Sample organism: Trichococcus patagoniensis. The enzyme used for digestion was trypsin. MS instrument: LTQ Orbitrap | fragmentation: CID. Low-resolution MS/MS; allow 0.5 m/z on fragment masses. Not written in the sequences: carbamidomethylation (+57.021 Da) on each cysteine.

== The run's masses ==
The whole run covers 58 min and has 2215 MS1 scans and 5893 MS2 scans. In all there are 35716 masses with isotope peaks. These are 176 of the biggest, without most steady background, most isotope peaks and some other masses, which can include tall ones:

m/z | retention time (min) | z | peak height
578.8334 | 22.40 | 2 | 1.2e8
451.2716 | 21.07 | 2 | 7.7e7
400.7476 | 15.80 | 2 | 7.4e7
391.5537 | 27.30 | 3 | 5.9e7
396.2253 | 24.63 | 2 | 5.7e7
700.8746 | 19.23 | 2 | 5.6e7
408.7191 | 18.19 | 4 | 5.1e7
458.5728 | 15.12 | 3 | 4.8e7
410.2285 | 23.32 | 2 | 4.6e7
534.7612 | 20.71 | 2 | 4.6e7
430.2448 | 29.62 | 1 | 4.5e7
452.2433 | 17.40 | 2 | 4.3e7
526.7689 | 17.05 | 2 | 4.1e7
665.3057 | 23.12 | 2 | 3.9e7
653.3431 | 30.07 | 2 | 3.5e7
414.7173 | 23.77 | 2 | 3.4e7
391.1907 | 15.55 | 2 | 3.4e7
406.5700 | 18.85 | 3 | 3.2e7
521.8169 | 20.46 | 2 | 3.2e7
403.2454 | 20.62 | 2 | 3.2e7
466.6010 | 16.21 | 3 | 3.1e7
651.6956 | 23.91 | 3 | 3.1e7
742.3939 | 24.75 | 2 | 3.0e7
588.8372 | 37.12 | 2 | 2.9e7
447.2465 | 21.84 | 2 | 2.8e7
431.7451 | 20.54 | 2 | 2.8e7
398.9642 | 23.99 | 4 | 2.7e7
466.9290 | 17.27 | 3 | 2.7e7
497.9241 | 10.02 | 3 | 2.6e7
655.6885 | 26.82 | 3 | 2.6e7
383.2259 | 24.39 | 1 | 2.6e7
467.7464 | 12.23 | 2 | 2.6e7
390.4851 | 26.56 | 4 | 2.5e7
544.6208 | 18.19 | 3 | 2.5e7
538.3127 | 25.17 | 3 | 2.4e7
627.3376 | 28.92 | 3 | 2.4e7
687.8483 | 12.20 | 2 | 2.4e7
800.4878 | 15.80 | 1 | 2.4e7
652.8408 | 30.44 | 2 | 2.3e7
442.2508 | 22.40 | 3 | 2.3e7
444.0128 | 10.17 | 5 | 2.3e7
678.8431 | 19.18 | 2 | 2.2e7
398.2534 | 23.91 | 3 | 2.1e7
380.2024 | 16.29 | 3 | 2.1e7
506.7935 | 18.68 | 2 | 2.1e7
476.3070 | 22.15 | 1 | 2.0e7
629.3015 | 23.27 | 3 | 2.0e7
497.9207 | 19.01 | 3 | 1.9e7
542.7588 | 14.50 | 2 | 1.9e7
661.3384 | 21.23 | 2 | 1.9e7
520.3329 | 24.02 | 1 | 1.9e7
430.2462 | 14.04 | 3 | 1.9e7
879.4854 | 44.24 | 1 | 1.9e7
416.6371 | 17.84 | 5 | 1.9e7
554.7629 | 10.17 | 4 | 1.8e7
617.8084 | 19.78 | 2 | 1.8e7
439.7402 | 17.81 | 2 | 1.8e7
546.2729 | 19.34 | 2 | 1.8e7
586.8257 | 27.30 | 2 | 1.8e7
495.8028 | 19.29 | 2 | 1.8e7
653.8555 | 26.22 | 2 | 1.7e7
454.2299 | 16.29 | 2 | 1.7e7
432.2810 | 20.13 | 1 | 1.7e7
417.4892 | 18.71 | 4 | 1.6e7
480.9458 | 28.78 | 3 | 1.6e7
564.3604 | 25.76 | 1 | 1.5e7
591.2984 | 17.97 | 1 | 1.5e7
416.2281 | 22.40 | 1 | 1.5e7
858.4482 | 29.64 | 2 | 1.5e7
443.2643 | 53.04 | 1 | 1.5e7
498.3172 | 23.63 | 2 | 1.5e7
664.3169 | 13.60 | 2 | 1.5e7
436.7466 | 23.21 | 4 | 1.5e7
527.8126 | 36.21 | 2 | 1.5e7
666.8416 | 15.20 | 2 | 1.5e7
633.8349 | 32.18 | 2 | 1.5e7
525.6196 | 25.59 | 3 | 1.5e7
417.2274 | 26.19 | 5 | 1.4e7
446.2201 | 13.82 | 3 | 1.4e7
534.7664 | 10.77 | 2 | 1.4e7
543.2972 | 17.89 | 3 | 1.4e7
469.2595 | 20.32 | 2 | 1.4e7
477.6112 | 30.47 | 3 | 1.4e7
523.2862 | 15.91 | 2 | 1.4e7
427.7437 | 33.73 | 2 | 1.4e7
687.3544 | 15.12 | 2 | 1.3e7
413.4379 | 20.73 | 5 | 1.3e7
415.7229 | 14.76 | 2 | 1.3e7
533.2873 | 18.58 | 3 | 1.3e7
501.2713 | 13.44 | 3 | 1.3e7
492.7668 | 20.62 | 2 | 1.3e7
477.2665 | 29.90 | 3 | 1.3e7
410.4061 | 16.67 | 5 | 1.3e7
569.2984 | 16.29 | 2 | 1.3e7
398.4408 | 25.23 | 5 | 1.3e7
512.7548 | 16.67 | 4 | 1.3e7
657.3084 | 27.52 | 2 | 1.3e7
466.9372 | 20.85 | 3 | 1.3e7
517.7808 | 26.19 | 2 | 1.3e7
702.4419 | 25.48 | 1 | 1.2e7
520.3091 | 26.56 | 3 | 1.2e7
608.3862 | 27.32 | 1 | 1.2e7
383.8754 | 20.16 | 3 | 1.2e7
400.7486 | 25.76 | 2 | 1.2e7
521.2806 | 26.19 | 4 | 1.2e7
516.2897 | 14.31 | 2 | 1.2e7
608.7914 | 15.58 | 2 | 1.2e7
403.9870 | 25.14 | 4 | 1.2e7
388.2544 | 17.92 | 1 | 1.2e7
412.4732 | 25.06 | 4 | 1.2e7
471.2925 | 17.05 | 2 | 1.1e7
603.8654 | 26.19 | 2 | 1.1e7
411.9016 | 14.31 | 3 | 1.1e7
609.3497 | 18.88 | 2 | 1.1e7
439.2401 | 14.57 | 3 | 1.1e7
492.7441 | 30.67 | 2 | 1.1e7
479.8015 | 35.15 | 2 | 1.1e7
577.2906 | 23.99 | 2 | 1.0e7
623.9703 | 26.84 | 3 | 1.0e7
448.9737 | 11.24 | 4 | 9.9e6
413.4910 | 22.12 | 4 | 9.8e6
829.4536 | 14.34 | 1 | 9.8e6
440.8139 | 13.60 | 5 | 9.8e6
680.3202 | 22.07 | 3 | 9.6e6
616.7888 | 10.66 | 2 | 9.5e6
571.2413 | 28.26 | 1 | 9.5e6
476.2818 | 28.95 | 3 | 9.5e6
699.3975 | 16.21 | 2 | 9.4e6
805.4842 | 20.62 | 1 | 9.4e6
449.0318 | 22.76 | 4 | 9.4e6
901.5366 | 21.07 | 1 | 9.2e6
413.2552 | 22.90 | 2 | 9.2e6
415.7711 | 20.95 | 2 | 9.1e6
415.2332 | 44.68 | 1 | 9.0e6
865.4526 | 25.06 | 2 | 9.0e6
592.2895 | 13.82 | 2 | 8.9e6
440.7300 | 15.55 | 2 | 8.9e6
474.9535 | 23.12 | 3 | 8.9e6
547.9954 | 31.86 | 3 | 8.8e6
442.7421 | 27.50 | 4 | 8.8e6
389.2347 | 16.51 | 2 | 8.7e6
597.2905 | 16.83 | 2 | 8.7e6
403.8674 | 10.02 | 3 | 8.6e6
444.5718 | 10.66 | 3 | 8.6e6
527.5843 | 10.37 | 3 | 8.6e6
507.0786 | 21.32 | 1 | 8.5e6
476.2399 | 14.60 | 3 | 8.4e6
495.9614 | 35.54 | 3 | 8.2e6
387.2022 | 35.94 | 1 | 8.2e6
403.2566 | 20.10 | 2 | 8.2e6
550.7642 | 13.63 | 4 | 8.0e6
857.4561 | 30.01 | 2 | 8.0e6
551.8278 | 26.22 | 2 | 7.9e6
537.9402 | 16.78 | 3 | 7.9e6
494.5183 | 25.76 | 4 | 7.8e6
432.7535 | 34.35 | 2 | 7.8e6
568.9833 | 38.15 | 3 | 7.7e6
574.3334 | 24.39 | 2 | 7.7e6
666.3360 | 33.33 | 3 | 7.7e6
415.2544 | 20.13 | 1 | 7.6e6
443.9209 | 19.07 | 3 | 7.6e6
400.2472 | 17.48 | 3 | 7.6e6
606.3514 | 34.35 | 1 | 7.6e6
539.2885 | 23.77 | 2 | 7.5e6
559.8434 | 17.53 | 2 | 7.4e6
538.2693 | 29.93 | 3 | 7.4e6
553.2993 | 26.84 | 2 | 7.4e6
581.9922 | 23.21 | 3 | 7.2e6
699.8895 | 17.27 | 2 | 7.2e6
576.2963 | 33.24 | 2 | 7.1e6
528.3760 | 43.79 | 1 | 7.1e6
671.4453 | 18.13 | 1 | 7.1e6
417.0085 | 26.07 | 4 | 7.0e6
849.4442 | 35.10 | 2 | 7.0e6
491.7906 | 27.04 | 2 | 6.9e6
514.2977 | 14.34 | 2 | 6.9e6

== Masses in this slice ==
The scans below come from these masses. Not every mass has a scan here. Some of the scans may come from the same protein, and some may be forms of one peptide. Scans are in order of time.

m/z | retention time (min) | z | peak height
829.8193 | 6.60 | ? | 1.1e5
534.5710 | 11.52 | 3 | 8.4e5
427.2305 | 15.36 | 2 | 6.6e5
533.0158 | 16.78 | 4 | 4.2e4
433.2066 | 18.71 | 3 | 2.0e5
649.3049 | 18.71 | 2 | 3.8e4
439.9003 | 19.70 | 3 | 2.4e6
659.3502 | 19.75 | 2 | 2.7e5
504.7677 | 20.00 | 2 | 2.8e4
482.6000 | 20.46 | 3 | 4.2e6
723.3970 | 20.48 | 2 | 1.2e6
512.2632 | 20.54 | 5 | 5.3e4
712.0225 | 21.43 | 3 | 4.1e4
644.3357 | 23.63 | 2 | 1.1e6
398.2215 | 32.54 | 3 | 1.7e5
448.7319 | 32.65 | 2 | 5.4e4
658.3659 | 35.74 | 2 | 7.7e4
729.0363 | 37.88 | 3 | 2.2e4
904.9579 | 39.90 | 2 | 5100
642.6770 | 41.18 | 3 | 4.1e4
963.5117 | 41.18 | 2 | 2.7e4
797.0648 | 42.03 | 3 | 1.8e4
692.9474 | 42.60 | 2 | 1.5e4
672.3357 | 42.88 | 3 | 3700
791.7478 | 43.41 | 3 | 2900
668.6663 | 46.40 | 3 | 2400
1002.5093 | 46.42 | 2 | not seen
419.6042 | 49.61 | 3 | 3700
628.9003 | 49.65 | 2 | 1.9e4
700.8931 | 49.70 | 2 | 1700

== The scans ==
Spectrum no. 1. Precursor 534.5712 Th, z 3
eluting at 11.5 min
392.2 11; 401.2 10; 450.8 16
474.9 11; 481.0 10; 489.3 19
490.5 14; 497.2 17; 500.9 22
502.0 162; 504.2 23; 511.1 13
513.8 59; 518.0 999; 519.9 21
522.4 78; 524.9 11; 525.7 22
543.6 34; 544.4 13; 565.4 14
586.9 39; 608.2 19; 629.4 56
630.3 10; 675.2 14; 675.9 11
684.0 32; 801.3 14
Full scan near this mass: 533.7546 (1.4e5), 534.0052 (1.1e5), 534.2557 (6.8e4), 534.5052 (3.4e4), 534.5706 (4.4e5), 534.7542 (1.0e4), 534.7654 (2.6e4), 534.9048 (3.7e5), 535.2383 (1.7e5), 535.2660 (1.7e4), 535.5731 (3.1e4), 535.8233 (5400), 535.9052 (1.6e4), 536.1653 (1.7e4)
Marked peaks: -
Proposed peptide: not identified

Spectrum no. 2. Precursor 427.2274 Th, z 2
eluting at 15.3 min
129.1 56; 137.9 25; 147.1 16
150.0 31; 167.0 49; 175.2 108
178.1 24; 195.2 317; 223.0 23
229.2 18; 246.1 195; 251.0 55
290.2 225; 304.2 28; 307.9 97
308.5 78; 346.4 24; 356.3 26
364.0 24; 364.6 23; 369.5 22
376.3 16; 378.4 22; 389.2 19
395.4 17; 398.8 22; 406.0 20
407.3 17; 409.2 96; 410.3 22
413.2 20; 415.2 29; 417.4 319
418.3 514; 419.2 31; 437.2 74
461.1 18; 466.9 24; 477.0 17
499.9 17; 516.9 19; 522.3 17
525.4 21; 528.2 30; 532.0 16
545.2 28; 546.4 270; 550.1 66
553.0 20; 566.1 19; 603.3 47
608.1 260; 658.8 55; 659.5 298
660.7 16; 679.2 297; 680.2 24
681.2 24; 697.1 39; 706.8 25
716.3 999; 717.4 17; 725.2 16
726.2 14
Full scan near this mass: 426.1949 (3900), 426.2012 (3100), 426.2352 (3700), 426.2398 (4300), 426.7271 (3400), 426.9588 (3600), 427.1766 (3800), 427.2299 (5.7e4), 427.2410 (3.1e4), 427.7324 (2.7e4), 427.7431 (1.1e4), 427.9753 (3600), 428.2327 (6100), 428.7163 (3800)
Marked peaks: 175.2 = y1, 304.2 = y2, 417.4 = y3, 546.4 = y4, 659.5 = y5, 716.3 = y6, 195.2 = b2, 437.2 = b4, 679.2 = b6, 528.2 = y4-H2O, 290.2 = b3-H2O, 167.0 = a2, 409.2 = a4, 418.3 = precursor-H2O++, 660.7 = y5 M+1, 680.2 = b6 M+1, 717.4 = y6 M+1
Proposed peptide: HGIELER, 0.90

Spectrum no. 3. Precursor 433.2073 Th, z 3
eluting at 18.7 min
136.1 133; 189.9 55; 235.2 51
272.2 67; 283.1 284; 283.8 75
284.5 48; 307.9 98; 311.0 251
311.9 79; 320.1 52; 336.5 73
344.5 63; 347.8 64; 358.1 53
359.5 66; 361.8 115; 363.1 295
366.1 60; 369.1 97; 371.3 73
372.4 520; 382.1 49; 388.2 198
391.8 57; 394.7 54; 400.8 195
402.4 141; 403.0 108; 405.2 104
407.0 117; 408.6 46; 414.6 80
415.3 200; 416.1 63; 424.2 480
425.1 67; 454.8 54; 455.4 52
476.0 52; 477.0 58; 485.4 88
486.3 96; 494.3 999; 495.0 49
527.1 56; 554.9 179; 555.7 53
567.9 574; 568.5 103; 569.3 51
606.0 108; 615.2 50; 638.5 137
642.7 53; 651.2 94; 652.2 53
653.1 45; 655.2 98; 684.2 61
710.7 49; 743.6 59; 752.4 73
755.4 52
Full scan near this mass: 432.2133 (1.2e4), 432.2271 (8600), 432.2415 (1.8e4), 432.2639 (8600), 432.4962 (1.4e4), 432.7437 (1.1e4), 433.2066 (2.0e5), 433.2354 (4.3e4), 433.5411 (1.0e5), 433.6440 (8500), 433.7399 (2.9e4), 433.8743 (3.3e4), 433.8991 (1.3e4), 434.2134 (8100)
Marked peaks: 486.3 = y4, 307.9 = y5++, 372.4 = y6++, 494.3 = y8++, 567.9 = y9++, 311.0 = b2, 554.9 = b4, 684.2 = b5, 407.0 = b6++, 363.1 = y6-H2O++, 283.1 = a2, 555.7 = b4 M+1
Proposed peptide: YFEDEKDVPR, 0.99

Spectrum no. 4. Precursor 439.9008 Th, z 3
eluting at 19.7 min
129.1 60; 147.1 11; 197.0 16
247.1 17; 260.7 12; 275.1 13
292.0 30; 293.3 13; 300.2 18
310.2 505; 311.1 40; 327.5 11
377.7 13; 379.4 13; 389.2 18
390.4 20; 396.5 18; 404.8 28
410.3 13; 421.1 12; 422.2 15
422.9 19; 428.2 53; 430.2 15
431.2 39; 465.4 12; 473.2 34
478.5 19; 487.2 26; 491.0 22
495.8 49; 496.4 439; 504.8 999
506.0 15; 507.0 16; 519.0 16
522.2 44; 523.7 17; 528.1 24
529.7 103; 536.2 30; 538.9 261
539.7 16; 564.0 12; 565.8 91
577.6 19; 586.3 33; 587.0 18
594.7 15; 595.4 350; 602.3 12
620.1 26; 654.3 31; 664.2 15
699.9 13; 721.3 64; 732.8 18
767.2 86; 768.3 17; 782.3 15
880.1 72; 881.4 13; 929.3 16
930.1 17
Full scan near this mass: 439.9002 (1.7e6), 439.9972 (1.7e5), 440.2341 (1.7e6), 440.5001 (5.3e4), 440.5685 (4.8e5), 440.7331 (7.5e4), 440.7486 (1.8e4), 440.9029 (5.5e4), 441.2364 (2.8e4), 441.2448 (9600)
Marked peaks: 310.2 = y2, 654.3 = y5, 538.9 = y8++, 595.4 = y9++, 536.2 = b4, 504.8 = b8++, 129.1 = y1-H2O, 522.2 = y4-NH3, 529.7 = y8-H2O++, 495.8 = b8-H2O++
Proposed peptide: KIFFKDNDYK, 0.99

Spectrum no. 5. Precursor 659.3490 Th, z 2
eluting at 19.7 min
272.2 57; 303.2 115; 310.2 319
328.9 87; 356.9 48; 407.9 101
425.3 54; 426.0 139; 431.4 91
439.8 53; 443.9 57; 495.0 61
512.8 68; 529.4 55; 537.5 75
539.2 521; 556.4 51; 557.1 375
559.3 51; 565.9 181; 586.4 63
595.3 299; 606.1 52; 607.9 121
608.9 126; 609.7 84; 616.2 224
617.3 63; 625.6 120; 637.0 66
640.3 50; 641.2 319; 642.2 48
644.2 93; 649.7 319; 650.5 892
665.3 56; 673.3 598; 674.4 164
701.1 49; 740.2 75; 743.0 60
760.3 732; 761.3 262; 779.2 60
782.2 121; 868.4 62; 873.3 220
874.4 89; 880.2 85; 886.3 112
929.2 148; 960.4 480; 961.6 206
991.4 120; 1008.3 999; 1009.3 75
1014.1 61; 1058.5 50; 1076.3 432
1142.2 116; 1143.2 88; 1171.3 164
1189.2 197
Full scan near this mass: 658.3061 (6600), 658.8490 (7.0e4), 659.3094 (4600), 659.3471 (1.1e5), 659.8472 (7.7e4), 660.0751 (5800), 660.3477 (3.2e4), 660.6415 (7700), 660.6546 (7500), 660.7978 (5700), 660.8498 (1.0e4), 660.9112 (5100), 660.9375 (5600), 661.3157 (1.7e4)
Marked peaks: 310.2 = y2, 539.2 = y4, 782.2 = y6, 929.2 = y7, 1076.3 = y8, 1189.2 = y9, 595.3 = y9++, 779.2 = b6, 1008.3 = b8, 1171.3 = b9, 637.0 = y5-NH3, 1058.5 = y8-H2O, 991.4 = b8-NH3, 650.5 = precursor-H2O++, 1009.3 = b8 M+1
Proposed peptide: KIFFKDNDYK, 0.99

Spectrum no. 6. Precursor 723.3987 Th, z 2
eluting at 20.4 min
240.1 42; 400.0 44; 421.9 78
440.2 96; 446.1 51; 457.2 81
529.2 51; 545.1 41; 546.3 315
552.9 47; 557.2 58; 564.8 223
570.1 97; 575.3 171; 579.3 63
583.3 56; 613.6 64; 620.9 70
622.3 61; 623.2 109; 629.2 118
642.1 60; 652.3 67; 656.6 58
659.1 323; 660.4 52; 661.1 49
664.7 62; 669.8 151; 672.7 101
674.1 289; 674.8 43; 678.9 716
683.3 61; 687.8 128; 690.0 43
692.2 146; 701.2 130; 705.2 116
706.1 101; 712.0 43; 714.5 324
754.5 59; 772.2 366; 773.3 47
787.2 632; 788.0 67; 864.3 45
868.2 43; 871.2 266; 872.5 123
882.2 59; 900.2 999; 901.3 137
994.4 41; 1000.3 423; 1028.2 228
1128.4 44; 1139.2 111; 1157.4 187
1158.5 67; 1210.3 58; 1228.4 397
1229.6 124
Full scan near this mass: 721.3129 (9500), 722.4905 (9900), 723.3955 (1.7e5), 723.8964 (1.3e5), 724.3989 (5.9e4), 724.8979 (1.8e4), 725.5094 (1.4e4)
Marked peaks: 659.1 = y6, 772.2 = y7, 871.2 = y8, 1000.3 = y9, 1128.4 = y10, 564.8 = y10++, 629.2 = y11++, 672.7 = y12++, 446.1 = b4, 674.1 = b6, 787.2 = b7, 900.2 = b8, 1028.2 = b9, 1157.4 = b10, 1228.4 = b11, 678.9 = b12++, 642.1 = y6-NH3, 882.2 = b8-H2O, 714.5 = precursor-H2O++, 773.3 = y7 M+1, 788.0 = b7 M+1, 901.3 = b8 M+1, 1158.5 = b10 M+1, 1229.6 = b11 M+1
Proposed peptide: TSEKEVILKEAQA, 0.99

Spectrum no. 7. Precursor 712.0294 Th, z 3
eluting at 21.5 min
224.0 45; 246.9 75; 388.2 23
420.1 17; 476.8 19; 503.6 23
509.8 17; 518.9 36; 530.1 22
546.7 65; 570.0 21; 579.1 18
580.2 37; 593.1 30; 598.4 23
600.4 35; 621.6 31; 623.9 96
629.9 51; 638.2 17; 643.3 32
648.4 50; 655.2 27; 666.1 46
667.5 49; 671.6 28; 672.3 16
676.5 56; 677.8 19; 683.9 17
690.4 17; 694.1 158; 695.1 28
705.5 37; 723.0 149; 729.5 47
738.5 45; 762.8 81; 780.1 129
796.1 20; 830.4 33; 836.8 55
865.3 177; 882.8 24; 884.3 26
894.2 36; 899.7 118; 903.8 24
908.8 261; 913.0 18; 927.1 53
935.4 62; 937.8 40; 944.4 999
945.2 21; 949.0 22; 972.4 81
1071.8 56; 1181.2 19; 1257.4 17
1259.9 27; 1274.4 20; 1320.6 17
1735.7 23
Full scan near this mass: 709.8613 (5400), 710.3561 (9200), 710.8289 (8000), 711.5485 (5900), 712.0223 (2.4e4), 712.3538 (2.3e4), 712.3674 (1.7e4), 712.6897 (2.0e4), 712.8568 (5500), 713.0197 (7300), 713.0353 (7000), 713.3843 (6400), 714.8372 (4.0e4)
Marked peaks: 830.4 = y8, 666.1 = y13++, 723.0 = y14++, 780.1 = y15++, 836.8 = y16++, 865.3 = y17++, 908.8 = y18++, 944.4 = y19++, 690.4 = b7, 972.4 = b10, 937.8 = b19++, 884.3 = b9-NH3
Proposed peptide: FVASGIDNPAGM[+15.9949]KNPTSGNLK, 0.99

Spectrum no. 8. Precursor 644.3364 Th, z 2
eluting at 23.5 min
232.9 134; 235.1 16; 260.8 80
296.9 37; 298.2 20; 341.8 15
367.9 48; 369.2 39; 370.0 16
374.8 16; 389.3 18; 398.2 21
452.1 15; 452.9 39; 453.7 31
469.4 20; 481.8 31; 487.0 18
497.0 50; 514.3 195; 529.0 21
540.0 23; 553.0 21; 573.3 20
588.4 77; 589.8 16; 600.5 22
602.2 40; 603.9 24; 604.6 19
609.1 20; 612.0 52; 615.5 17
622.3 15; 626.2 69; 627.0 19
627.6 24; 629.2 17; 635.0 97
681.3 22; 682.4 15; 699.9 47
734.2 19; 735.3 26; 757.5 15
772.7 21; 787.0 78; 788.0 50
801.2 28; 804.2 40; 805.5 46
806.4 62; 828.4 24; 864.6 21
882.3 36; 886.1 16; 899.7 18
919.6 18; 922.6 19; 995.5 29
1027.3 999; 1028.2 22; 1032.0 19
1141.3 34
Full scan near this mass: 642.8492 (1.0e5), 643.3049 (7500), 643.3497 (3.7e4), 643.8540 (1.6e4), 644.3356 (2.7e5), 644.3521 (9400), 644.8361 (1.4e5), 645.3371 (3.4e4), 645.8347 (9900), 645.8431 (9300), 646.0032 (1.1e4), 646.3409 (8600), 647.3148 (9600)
Marked peaks: 801.2 = y7, 1027.3 = y9, 514.3 = y9++, 260.8 = b2, 1141.3 = b10, 882.3 = b8-NH3, 232.9 = a2, 635.0 = precursor-H2O++
Proposed peptide: M[+15.9949]LPENVQAEIK, 0.99

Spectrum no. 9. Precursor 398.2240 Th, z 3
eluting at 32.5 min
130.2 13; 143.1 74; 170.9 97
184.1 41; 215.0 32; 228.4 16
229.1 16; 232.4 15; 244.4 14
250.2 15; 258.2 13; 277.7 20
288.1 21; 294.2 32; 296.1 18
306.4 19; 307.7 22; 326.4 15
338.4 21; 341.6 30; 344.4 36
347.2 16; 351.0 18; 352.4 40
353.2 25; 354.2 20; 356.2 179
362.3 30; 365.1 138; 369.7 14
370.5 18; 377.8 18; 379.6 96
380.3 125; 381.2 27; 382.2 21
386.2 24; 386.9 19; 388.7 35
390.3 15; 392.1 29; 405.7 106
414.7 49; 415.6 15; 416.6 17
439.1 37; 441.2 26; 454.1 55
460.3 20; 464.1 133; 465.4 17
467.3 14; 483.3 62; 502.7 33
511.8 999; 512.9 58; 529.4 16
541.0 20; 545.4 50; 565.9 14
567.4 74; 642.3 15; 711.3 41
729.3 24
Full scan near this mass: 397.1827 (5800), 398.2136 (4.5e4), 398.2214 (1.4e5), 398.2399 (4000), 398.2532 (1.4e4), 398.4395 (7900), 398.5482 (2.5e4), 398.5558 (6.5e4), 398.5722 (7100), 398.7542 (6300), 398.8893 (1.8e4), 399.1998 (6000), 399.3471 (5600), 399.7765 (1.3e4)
Marked peaks: 294.2 = y2, 365.1 = y3, 464.1 = y4, 511.8 = y8++, 379.6 = y9+++, 170.9 = b2, 729.3 = b6, 414.7 = b7++, 711.3 = b6-H2O, 356.2 = b6-H2O++, 405.7 = b7-H2O++, 143.1 = a2
Proposed peptide: GLSRWEVAFK, 0.95

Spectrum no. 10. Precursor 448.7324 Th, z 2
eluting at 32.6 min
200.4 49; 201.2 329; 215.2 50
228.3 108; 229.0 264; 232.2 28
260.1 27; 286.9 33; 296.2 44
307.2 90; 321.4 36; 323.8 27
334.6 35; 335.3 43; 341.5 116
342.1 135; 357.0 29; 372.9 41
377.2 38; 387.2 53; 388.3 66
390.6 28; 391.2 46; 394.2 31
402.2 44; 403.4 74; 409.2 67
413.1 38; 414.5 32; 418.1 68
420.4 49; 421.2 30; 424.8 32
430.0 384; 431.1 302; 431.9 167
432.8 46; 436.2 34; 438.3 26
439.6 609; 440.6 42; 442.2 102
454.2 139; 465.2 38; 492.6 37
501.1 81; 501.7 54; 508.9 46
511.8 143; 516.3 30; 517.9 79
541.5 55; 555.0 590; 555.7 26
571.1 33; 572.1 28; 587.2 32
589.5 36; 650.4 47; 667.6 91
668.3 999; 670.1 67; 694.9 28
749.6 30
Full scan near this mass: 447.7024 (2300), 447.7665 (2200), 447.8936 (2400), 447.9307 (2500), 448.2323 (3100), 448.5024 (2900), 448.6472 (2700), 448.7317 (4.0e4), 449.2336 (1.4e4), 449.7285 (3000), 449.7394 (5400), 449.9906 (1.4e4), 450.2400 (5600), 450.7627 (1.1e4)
Marked peaks: 307.2 = y2, 454.2 = y3, 555.0 = y4, 668.3 = y5, 229.0 = b2, 342.1 = b3, 436.2 = y3-H2O, 201.2 = a2, 439.6 = precursor-H2O++
Proposed peptide: DLLTFCK, 0.99

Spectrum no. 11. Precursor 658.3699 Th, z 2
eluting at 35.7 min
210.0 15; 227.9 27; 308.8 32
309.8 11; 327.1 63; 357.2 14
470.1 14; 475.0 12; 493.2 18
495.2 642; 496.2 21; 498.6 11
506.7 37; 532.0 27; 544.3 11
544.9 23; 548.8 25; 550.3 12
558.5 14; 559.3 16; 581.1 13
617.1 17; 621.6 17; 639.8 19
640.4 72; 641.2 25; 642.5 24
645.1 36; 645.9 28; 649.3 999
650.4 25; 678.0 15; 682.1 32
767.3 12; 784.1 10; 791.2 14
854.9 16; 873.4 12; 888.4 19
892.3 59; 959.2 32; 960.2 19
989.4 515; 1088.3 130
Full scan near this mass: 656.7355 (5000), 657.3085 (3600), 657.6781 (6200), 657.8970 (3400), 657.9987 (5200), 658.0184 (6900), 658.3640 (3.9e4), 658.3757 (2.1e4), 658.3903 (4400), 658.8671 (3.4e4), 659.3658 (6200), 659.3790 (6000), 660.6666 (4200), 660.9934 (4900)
Marked peaks: 682.1 = y6, 892.3 = y8, 989.4 = y9, 495.2 = y9++, 1088.3 = y10, 544.9 = y10++, 227.9 = b2, 327.1 = b3, 649.3 = precursor-H2O++
Proposed peptide: QVVPPLTEAFSK, 0.90

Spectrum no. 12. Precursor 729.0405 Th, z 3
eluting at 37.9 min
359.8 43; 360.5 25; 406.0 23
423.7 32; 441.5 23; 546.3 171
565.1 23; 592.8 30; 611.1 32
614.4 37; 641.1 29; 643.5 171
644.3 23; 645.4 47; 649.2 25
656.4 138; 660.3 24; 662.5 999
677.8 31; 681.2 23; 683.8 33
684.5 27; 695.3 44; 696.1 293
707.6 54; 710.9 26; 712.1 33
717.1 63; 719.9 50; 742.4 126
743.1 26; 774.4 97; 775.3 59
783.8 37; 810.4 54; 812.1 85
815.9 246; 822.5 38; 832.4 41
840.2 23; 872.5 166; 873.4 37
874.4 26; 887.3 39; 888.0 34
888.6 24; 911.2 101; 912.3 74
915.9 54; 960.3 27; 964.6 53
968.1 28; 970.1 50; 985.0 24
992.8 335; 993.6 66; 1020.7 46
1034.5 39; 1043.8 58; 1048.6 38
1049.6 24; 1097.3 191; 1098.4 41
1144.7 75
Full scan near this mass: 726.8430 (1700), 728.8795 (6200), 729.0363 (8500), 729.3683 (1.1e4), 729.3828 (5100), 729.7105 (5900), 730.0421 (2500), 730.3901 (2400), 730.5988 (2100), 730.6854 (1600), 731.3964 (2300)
Marked peaks: 810.4 = y7, 592.8 = y10++, 742.4 = y13++, 815.9 = y14++, 872.5 = y15++, 964.6 = y17++, 643.5 = y17+++, 992.8 = y18++, 662.5 = y18+++, 696.1 = y19+++, 656.4 = y18-H2O+++
Proposed peptide: VTGPSLM[+15.9949]GEIFNISAEKGYR, 0.99

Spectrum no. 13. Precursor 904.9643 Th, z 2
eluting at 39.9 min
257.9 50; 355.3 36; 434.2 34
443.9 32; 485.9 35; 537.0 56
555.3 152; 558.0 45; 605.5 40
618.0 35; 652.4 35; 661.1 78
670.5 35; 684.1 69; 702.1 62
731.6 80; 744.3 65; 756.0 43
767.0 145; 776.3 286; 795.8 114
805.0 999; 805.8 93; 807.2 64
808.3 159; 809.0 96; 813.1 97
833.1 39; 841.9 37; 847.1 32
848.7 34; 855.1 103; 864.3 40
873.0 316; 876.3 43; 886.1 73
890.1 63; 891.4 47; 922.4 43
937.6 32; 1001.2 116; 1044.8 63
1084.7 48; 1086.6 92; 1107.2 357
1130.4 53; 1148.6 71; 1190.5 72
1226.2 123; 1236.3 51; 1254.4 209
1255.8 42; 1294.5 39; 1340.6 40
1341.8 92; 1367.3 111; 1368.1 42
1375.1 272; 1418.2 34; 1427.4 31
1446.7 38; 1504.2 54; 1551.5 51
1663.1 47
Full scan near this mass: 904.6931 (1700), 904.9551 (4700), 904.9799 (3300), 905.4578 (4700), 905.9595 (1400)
Relative to scan 12, this peptide measures about 376.19 Da lighter. Shifted by that mass, divided by the ion's charge: that scan's y7 to 434.2 (y4 here), y17++ to 776.3 (y14++ here), y18++ to 805.0 (y15++ here).
Marked peaks: 434.2 = y4, 661.1 = y6, 808.3 = y7, 1107.2 = y10, 1254.4 = y11, 1367.3 = y12, 1551.5 = y14, 776.3 = y14++, 805.0 = y15++, 855.1 = y16++, 555.3 = b6, 702.1 = b7, 1001.2 = b10, 1148.6 = b11, 1236.3 = y11-H2O, 795.8 = y15-H2O++, 537.0 = b6-H2O, 1130.4 = b11-H2O
Proposed peptide: VTGPSLM[+15.9949]GEIFNISAEK, 0.99

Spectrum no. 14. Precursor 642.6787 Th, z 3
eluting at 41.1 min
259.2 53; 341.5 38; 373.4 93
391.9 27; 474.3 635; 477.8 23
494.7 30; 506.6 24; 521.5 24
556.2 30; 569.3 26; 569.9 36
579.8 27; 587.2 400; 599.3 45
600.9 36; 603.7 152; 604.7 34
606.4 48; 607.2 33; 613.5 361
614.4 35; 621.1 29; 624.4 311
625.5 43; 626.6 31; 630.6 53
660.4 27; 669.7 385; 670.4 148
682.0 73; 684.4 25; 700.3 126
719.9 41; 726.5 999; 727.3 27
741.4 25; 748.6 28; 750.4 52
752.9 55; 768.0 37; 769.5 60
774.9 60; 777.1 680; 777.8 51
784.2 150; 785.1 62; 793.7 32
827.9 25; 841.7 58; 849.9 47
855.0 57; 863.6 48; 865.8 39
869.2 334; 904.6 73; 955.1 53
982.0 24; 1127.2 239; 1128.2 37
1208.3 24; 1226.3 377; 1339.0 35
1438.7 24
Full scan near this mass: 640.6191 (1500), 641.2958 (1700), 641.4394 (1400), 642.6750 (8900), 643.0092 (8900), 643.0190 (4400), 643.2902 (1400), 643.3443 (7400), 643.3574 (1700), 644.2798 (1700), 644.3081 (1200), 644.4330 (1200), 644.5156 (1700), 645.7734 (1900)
Marked peaks: 373.4 = y3, 474.3 = y4, 587.2 = y5, 700.3 = y6, 849.9 = y15++, 506.6 = b10++, 1127.2 = b11, 1226.3 = b12, 613.5 = b12++, 670.4 = b13++, 726.5 = b14++, 777.1 = b15++, 569.3 = y5-H2O, 784.2 = y14-H2O++, 1128.2 = b11 M+1
Proposed peptide: VAGIEDQELGDVLLTPTR, 0.99

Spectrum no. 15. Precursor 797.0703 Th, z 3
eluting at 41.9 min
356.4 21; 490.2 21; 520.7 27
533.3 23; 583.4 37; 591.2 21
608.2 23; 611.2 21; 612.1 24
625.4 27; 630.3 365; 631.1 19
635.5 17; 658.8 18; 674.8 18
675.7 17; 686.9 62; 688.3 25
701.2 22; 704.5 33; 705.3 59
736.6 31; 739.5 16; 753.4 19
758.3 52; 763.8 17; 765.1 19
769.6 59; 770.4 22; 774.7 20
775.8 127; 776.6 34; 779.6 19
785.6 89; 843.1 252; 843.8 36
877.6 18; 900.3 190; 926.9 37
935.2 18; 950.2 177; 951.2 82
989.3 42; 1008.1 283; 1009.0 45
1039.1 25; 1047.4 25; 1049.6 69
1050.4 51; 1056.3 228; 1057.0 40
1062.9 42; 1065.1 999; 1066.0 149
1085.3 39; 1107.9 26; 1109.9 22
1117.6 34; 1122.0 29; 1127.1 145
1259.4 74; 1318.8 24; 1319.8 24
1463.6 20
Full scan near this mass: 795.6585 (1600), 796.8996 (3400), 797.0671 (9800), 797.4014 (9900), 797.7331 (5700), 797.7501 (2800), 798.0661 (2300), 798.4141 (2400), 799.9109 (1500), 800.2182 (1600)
Marked peaks: 843.1 = y15++, 950.2 = y17++, 1008.1 = y18++, 1065.1 = y19++, 490.2 = b4, 591.2 = b5, 705.3 = b6, 785.6 = y14-H2O++, 688.3 = b6-NH3, 1047.4 = b9-NH3, 900.3 = b8-NH3 or y16++, 1056.3 = y19-H2O++ or y19-NH3++
Proposed peptide: M[+15.9949]INDTNPDFVWIGLGAPKQEK, 0.90

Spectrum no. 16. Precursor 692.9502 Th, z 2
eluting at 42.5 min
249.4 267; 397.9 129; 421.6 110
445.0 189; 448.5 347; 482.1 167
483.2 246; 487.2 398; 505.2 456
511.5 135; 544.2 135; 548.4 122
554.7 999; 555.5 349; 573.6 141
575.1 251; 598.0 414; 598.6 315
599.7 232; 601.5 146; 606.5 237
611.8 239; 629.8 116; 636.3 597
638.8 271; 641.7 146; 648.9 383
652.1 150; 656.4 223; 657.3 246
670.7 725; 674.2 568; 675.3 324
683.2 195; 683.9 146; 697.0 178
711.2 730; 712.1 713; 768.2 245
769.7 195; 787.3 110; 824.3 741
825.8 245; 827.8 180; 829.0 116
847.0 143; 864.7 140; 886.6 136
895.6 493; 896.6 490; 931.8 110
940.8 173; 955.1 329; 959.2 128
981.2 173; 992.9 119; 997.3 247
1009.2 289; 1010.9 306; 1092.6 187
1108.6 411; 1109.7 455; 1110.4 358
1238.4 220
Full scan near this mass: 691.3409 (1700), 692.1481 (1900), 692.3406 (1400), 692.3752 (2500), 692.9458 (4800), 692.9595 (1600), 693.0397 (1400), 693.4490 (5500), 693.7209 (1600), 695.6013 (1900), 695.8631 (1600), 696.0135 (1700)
Marked peaks: 598.0 = y5, 711.2 = y6, 824.3 = y7, 895.6 = y8, 448.5 = y8++, 1009.2 = y9, 505.2 = y9++, 1108.6 = y10, 554.7 = y10++, 636.3 = y11++, 674.2 = b6, 787.3 = b7, 997.3 = b9, 1238.4 = b11, 483.2 = y4-H2O, 544.2 = b5-NH3, 683.9 = precursor-H2O++, 675.3 = b6 M+1
Proposed peptide: IYVNALLPLIKK, 0.99

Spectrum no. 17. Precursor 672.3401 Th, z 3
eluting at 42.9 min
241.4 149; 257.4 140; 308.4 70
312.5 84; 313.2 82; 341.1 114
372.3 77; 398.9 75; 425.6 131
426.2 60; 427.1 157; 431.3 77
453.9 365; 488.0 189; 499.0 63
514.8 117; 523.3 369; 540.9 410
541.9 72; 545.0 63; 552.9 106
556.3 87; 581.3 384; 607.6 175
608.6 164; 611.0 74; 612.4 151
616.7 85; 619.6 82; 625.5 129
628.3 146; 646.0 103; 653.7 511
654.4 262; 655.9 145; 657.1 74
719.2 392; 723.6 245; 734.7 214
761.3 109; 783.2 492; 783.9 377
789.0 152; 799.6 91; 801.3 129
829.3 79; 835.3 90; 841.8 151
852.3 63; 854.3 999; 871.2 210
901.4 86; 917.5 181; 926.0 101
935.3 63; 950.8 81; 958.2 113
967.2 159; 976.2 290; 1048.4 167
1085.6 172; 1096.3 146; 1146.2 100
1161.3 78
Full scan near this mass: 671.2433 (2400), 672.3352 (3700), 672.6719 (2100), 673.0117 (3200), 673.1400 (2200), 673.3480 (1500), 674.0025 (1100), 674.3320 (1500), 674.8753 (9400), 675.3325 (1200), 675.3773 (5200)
Marked peaks: 783.2 = y6, 854.3 = y7, 540.9 = y9++, 841.8 = y14++, 653.7 = y16+++, 935.3 = b8, 1048.4 = b9, 1161.3 = b10, 581.3 = b10++, 616.7 = b11++, 723.6 = b13++, 852.3 = b15-H2O++, 926.0 = b16-H2O++
Proposed peptide: GKM[+15.9949]PQDM[+15.9949]DLIAVNYLFK, 0.90

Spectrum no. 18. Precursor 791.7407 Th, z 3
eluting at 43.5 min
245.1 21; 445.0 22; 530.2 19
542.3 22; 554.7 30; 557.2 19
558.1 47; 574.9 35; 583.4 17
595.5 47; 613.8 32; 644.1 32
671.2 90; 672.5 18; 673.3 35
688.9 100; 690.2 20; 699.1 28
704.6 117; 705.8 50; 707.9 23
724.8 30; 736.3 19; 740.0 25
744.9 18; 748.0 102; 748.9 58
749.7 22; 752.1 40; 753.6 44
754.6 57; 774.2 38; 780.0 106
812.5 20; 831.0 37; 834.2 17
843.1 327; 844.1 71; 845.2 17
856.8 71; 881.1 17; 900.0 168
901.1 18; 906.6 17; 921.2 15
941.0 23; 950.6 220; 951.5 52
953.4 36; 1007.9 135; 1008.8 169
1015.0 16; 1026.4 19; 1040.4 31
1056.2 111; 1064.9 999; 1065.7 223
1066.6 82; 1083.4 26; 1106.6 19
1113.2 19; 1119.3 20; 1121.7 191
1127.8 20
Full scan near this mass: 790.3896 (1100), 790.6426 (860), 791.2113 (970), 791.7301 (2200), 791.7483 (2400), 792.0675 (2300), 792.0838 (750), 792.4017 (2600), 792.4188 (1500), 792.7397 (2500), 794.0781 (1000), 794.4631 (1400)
Compared with scan 15, this peptide measures about 15.99 Da lighter. Recurring here: that scan's y15++, y17++, y18++ and y19++.
Marked peaks: 613.8 = y11++, 843.1 = y15++, 900.0 = y16++, 950.6 = y17++, 1007.9 = y18++, 1064.9 = y19++, 1121.7 = y20++, 245.1 = b2, 1056.2 = y19-H2O++, 704.6 = y19-H2O+++, 671.2 = b6-H2O
Proposed peptide: MINDTNPDFVWIGLGAPKQEK, 0.90

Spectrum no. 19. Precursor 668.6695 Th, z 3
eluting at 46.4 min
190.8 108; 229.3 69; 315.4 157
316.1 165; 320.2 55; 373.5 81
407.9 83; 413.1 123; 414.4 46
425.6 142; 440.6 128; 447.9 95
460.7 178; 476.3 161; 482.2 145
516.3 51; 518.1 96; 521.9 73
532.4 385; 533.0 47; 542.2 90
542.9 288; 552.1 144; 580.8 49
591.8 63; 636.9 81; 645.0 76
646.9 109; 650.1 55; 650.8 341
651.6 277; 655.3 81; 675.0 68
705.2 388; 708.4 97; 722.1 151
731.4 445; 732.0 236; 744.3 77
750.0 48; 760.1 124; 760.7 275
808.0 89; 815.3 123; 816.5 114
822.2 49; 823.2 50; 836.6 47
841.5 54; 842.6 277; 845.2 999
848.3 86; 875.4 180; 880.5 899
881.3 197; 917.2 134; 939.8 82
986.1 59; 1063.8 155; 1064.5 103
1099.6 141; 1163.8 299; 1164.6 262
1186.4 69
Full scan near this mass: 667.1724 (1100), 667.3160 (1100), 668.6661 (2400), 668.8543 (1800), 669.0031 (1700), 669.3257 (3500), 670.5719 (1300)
Marked peaks: 315.4 = y3, 655.3 = y7, 841.5 = y8, 650.8 = y12++, 705.2 = b6, 1064.5 = b9, 533.0 = b9++, 1163.8 = b10, 732.0 = b12++, 760.7 = b13++, 845.2 = b15++, 880.5 = b16++, 836.6 = b15-H2O++, 1164.6 = b10 M+1
Proposed peptide: M[+15.9949]INDTNPDFVWIGLGAPK, 0.90

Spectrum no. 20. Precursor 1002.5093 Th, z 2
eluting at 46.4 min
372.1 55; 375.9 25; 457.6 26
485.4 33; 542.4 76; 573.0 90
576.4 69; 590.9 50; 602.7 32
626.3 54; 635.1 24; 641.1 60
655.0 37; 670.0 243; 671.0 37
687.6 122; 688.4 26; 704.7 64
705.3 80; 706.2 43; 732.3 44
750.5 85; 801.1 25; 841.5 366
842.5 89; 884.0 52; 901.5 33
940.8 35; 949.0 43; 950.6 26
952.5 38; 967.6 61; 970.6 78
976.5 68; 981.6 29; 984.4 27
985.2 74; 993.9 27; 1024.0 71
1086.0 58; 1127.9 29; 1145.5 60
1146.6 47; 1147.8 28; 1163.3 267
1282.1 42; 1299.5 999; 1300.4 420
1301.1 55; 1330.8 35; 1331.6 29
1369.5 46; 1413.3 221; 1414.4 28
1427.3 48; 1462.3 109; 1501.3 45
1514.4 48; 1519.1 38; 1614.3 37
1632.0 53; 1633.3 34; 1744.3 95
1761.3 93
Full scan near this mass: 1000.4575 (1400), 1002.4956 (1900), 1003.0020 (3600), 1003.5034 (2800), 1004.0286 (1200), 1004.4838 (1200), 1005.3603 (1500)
Marked peaks: 372.1 = y4, 485.4 = y5, 542.4 = y6, 841.5 = y8, 1299.5 = y12, 705.3 = b6, 1163.3 = b10, 573.0 = b5-H2O, 1145.5 = b10-H2O, 706.2 = b6 M+1, 842.5 = y8 M+1, 1300.4 = y12 M+1
Proposed peptide: M[+15.9949]INDTNPDFVWIGLGAPK, 0.90

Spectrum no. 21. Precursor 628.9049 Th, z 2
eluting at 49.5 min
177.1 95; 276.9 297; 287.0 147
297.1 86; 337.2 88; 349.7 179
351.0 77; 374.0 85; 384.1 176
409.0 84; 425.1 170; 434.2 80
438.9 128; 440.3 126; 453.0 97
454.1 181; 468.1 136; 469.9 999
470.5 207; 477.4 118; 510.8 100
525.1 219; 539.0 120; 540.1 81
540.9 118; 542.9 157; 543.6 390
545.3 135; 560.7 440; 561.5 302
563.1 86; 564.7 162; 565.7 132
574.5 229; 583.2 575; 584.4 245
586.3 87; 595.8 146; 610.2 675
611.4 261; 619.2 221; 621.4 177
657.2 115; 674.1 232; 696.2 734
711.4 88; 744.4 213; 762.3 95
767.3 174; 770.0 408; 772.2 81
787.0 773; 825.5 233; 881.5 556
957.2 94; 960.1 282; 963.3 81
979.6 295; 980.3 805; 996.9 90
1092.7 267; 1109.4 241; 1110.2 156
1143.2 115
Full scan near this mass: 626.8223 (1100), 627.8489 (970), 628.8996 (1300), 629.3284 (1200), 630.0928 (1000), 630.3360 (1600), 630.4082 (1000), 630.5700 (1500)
Relative to scan 16, this peptide measures about 128.09 Da lighter. Shared peaks include that scan's b6 and b7. Moved by the same mass, divided by the ion's charge: that scan's y5 to 469.9 (y4 here), y6 to 583.2 (y5 here), y7 to 696.2 (y6 here), y8 to 767.3 (y7 here), y8++ to 384.1 (y7++ here).
Marked peaks: 469.9 = y4, 583.2 = y5, 696.2 = y6, 767.3 = y7, 384.1 = y7++, 881.5 = y8, 980.3 = y9, 276.9 = b2, 674.1 = b6, 787.0 = b7, 453.0 = y4-NH3, 657.2 = b6-NH3, 584.4 = y5 M+1
Proposed peptide: IYVNALLPLIK, 0.99

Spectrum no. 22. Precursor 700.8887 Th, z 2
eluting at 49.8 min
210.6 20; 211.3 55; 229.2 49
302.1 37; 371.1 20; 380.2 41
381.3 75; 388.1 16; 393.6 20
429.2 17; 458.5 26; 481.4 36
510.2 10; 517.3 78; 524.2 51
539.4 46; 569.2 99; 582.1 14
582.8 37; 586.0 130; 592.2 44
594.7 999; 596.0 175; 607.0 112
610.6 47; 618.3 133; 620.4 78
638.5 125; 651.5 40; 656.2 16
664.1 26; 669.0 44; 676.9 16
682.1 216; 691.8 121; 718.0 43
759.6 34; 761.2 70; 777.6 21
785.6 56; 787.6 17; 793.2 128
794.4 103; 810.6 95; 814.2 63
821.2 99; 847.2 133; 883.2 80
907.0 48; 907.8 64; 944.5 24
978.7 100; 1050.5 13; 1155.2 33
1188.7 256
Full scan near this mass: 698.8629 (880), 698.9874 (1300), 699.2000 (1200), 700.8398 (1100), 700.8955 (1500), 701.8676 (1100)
Marked peaks: 794.4 = y6, 978.7 = y8, 1188.7 = y10, 594.7 = y10++, 651.5 = y11++, 907.8 = b8, 586.0 = y10-H2O++, 691.8 = precursor-H2O++
Proposed peptide: VLPIALWNDGFR, 0.98

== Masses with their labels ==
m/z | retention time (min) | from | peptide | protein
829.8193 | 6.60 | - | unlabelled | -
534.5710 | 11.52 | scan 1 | unlabelled | -
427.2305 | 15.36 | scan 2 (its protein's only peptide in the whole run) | HGIELER | queC (rests on one peptide)
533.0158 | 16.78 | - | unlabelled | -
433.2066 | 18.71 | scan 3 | YFEDEKDVPR | Glucosamine-6-phosphate deaminase (A0A2T5ICR2)
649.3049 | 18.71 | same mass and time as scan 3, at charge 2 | YFEDEKDVPR | Glucosamine-6-phosphate deaminase (A0A2T5ICR2)
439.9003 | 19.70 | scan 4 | KIFFKDNDYK | purM
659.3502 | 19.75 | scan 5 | KIFFKDNDYK | purM
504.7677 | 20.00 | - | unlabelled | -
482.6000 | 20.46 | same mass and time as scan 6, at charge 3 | TSEKEVILKEAQA | purM
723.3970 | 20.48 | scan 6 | TSEKEVILKEAQA | purM
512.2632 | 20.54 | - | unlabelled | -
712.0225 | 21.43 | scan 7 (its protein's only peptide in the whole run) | FVASGIDNPAGM[+15.9949]KNPTSGNLK | Phospho-2-dehydro-3-deoxyheptonate aldolase (A0A2T5IJ43) (rests on one peptide)
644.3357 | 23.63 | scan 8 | M[+15.9949]LPENVQAEIK | purM
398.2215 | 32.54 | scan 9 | GLSRWEVAFK | Oligopeptide transport system permease protein (A0A2T5IKW4)
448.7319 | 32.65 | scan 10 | DLLTFCK | Diketogulonate reductase-like aldo/keto reductase (A0A2T5IPI7)
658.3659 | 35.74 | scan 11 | QVVPPLTEAFSK | ppaC
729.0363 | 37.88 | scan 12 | VTGPSLM[+15.9949]GEIFNISAEKGYR | N-acetylglucosaminyldiphosphoundecaprenol N-acetyl-beta-D-mannosaminyltransferase (A0A2T5IQ26)
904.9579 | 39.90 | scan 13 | VTGPSLM[+15.9949]GEIFNISAEK | N-acetylglucosaminyldiphosphoundecaprenol N-acetyl-beta-D-mannosaminyltransferase (A0A2T5IQ26)
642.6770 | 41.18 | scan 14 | VAGIEDQELGDVLLTPTR | purM
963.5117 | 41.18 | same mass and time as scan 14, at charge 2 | VAGIEDQELGDVLLTPTR | purM
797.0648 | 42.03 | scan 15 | M[+15.9949]INDTNPDFVWIGLGAPKQEK | N-acetylglucosaminyldiphosphoundecaprenol N-acetyl-beta-D-mannosaminyltransferase (A0A2T5IQ26)
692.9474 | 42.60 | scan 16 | IYVNALLPLIKK | purM
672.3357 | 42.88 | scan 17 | GKM[+15.9949]PQDM[+15.9949]DLIAVNYLFK | L-ascorbate 6-phosphate lactonase (A0A2T5IGN2)
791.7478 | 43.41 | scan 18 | MINDTNPDFVWIGLGAPKQEK | N-acetylglucosaminyldiphosphoundecaprenol N-acetyl-beta-D-mannosaminyltransferase (A0A2T5IQ26)
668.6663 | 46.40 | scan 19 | M[+15.9949]INDTNPDFVWIGLGAPK | N-acetylglucosaminyldiphosphoundecaprenol N-acetyl-beta-D-mannosaminyltransferase (A0A2T5IQ26)
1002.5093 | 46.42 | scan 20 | M[+15.9949]INDTNPDFVWIGLGAPK | N-acetylglucosaminyldiphosphoundecaprenol N-acetyl-beta-D-mannosaminyltransferase (A0A2T5IQ26)
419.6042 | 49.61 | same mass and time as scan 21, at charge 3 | IYVNALLPLIK | purM
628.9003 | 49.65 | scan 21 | IYVNALLPLIK | purM
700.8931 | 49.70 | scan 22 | VLPIALWNDGFR | Oligopeptide transport system permease protein (A0A2T5IKW4)

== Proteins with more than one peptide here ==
- Scans 4, 5, 6, 8, 14, 16 and 21: 6 peptides of Phosphoribosylformylglycinamidine cyclo-ligase (purM, A0A2T5IIF6). These scans cover residues 196-205, 210-239, 260-270 and 337-349 of its 349 residues.
- Scans 9 and 22: 2 peptides of Oligopeptide transport system permease protein (C8U37_10835, A0A2T5IKW4). These scans cover residues 163-174 and 215-224 of its 314 residues.
- Scans 12, 13, 15, 18, 19 and 20: 4 peptides of N-acetylglucosaminyldiphosphoundecaprenol N-acetyl-beta-D-mannosaminyltransferase (C8U37_10236, A0A2T5IQ26). These scans cover residues 120-139 and 188-208 of its 279 residues.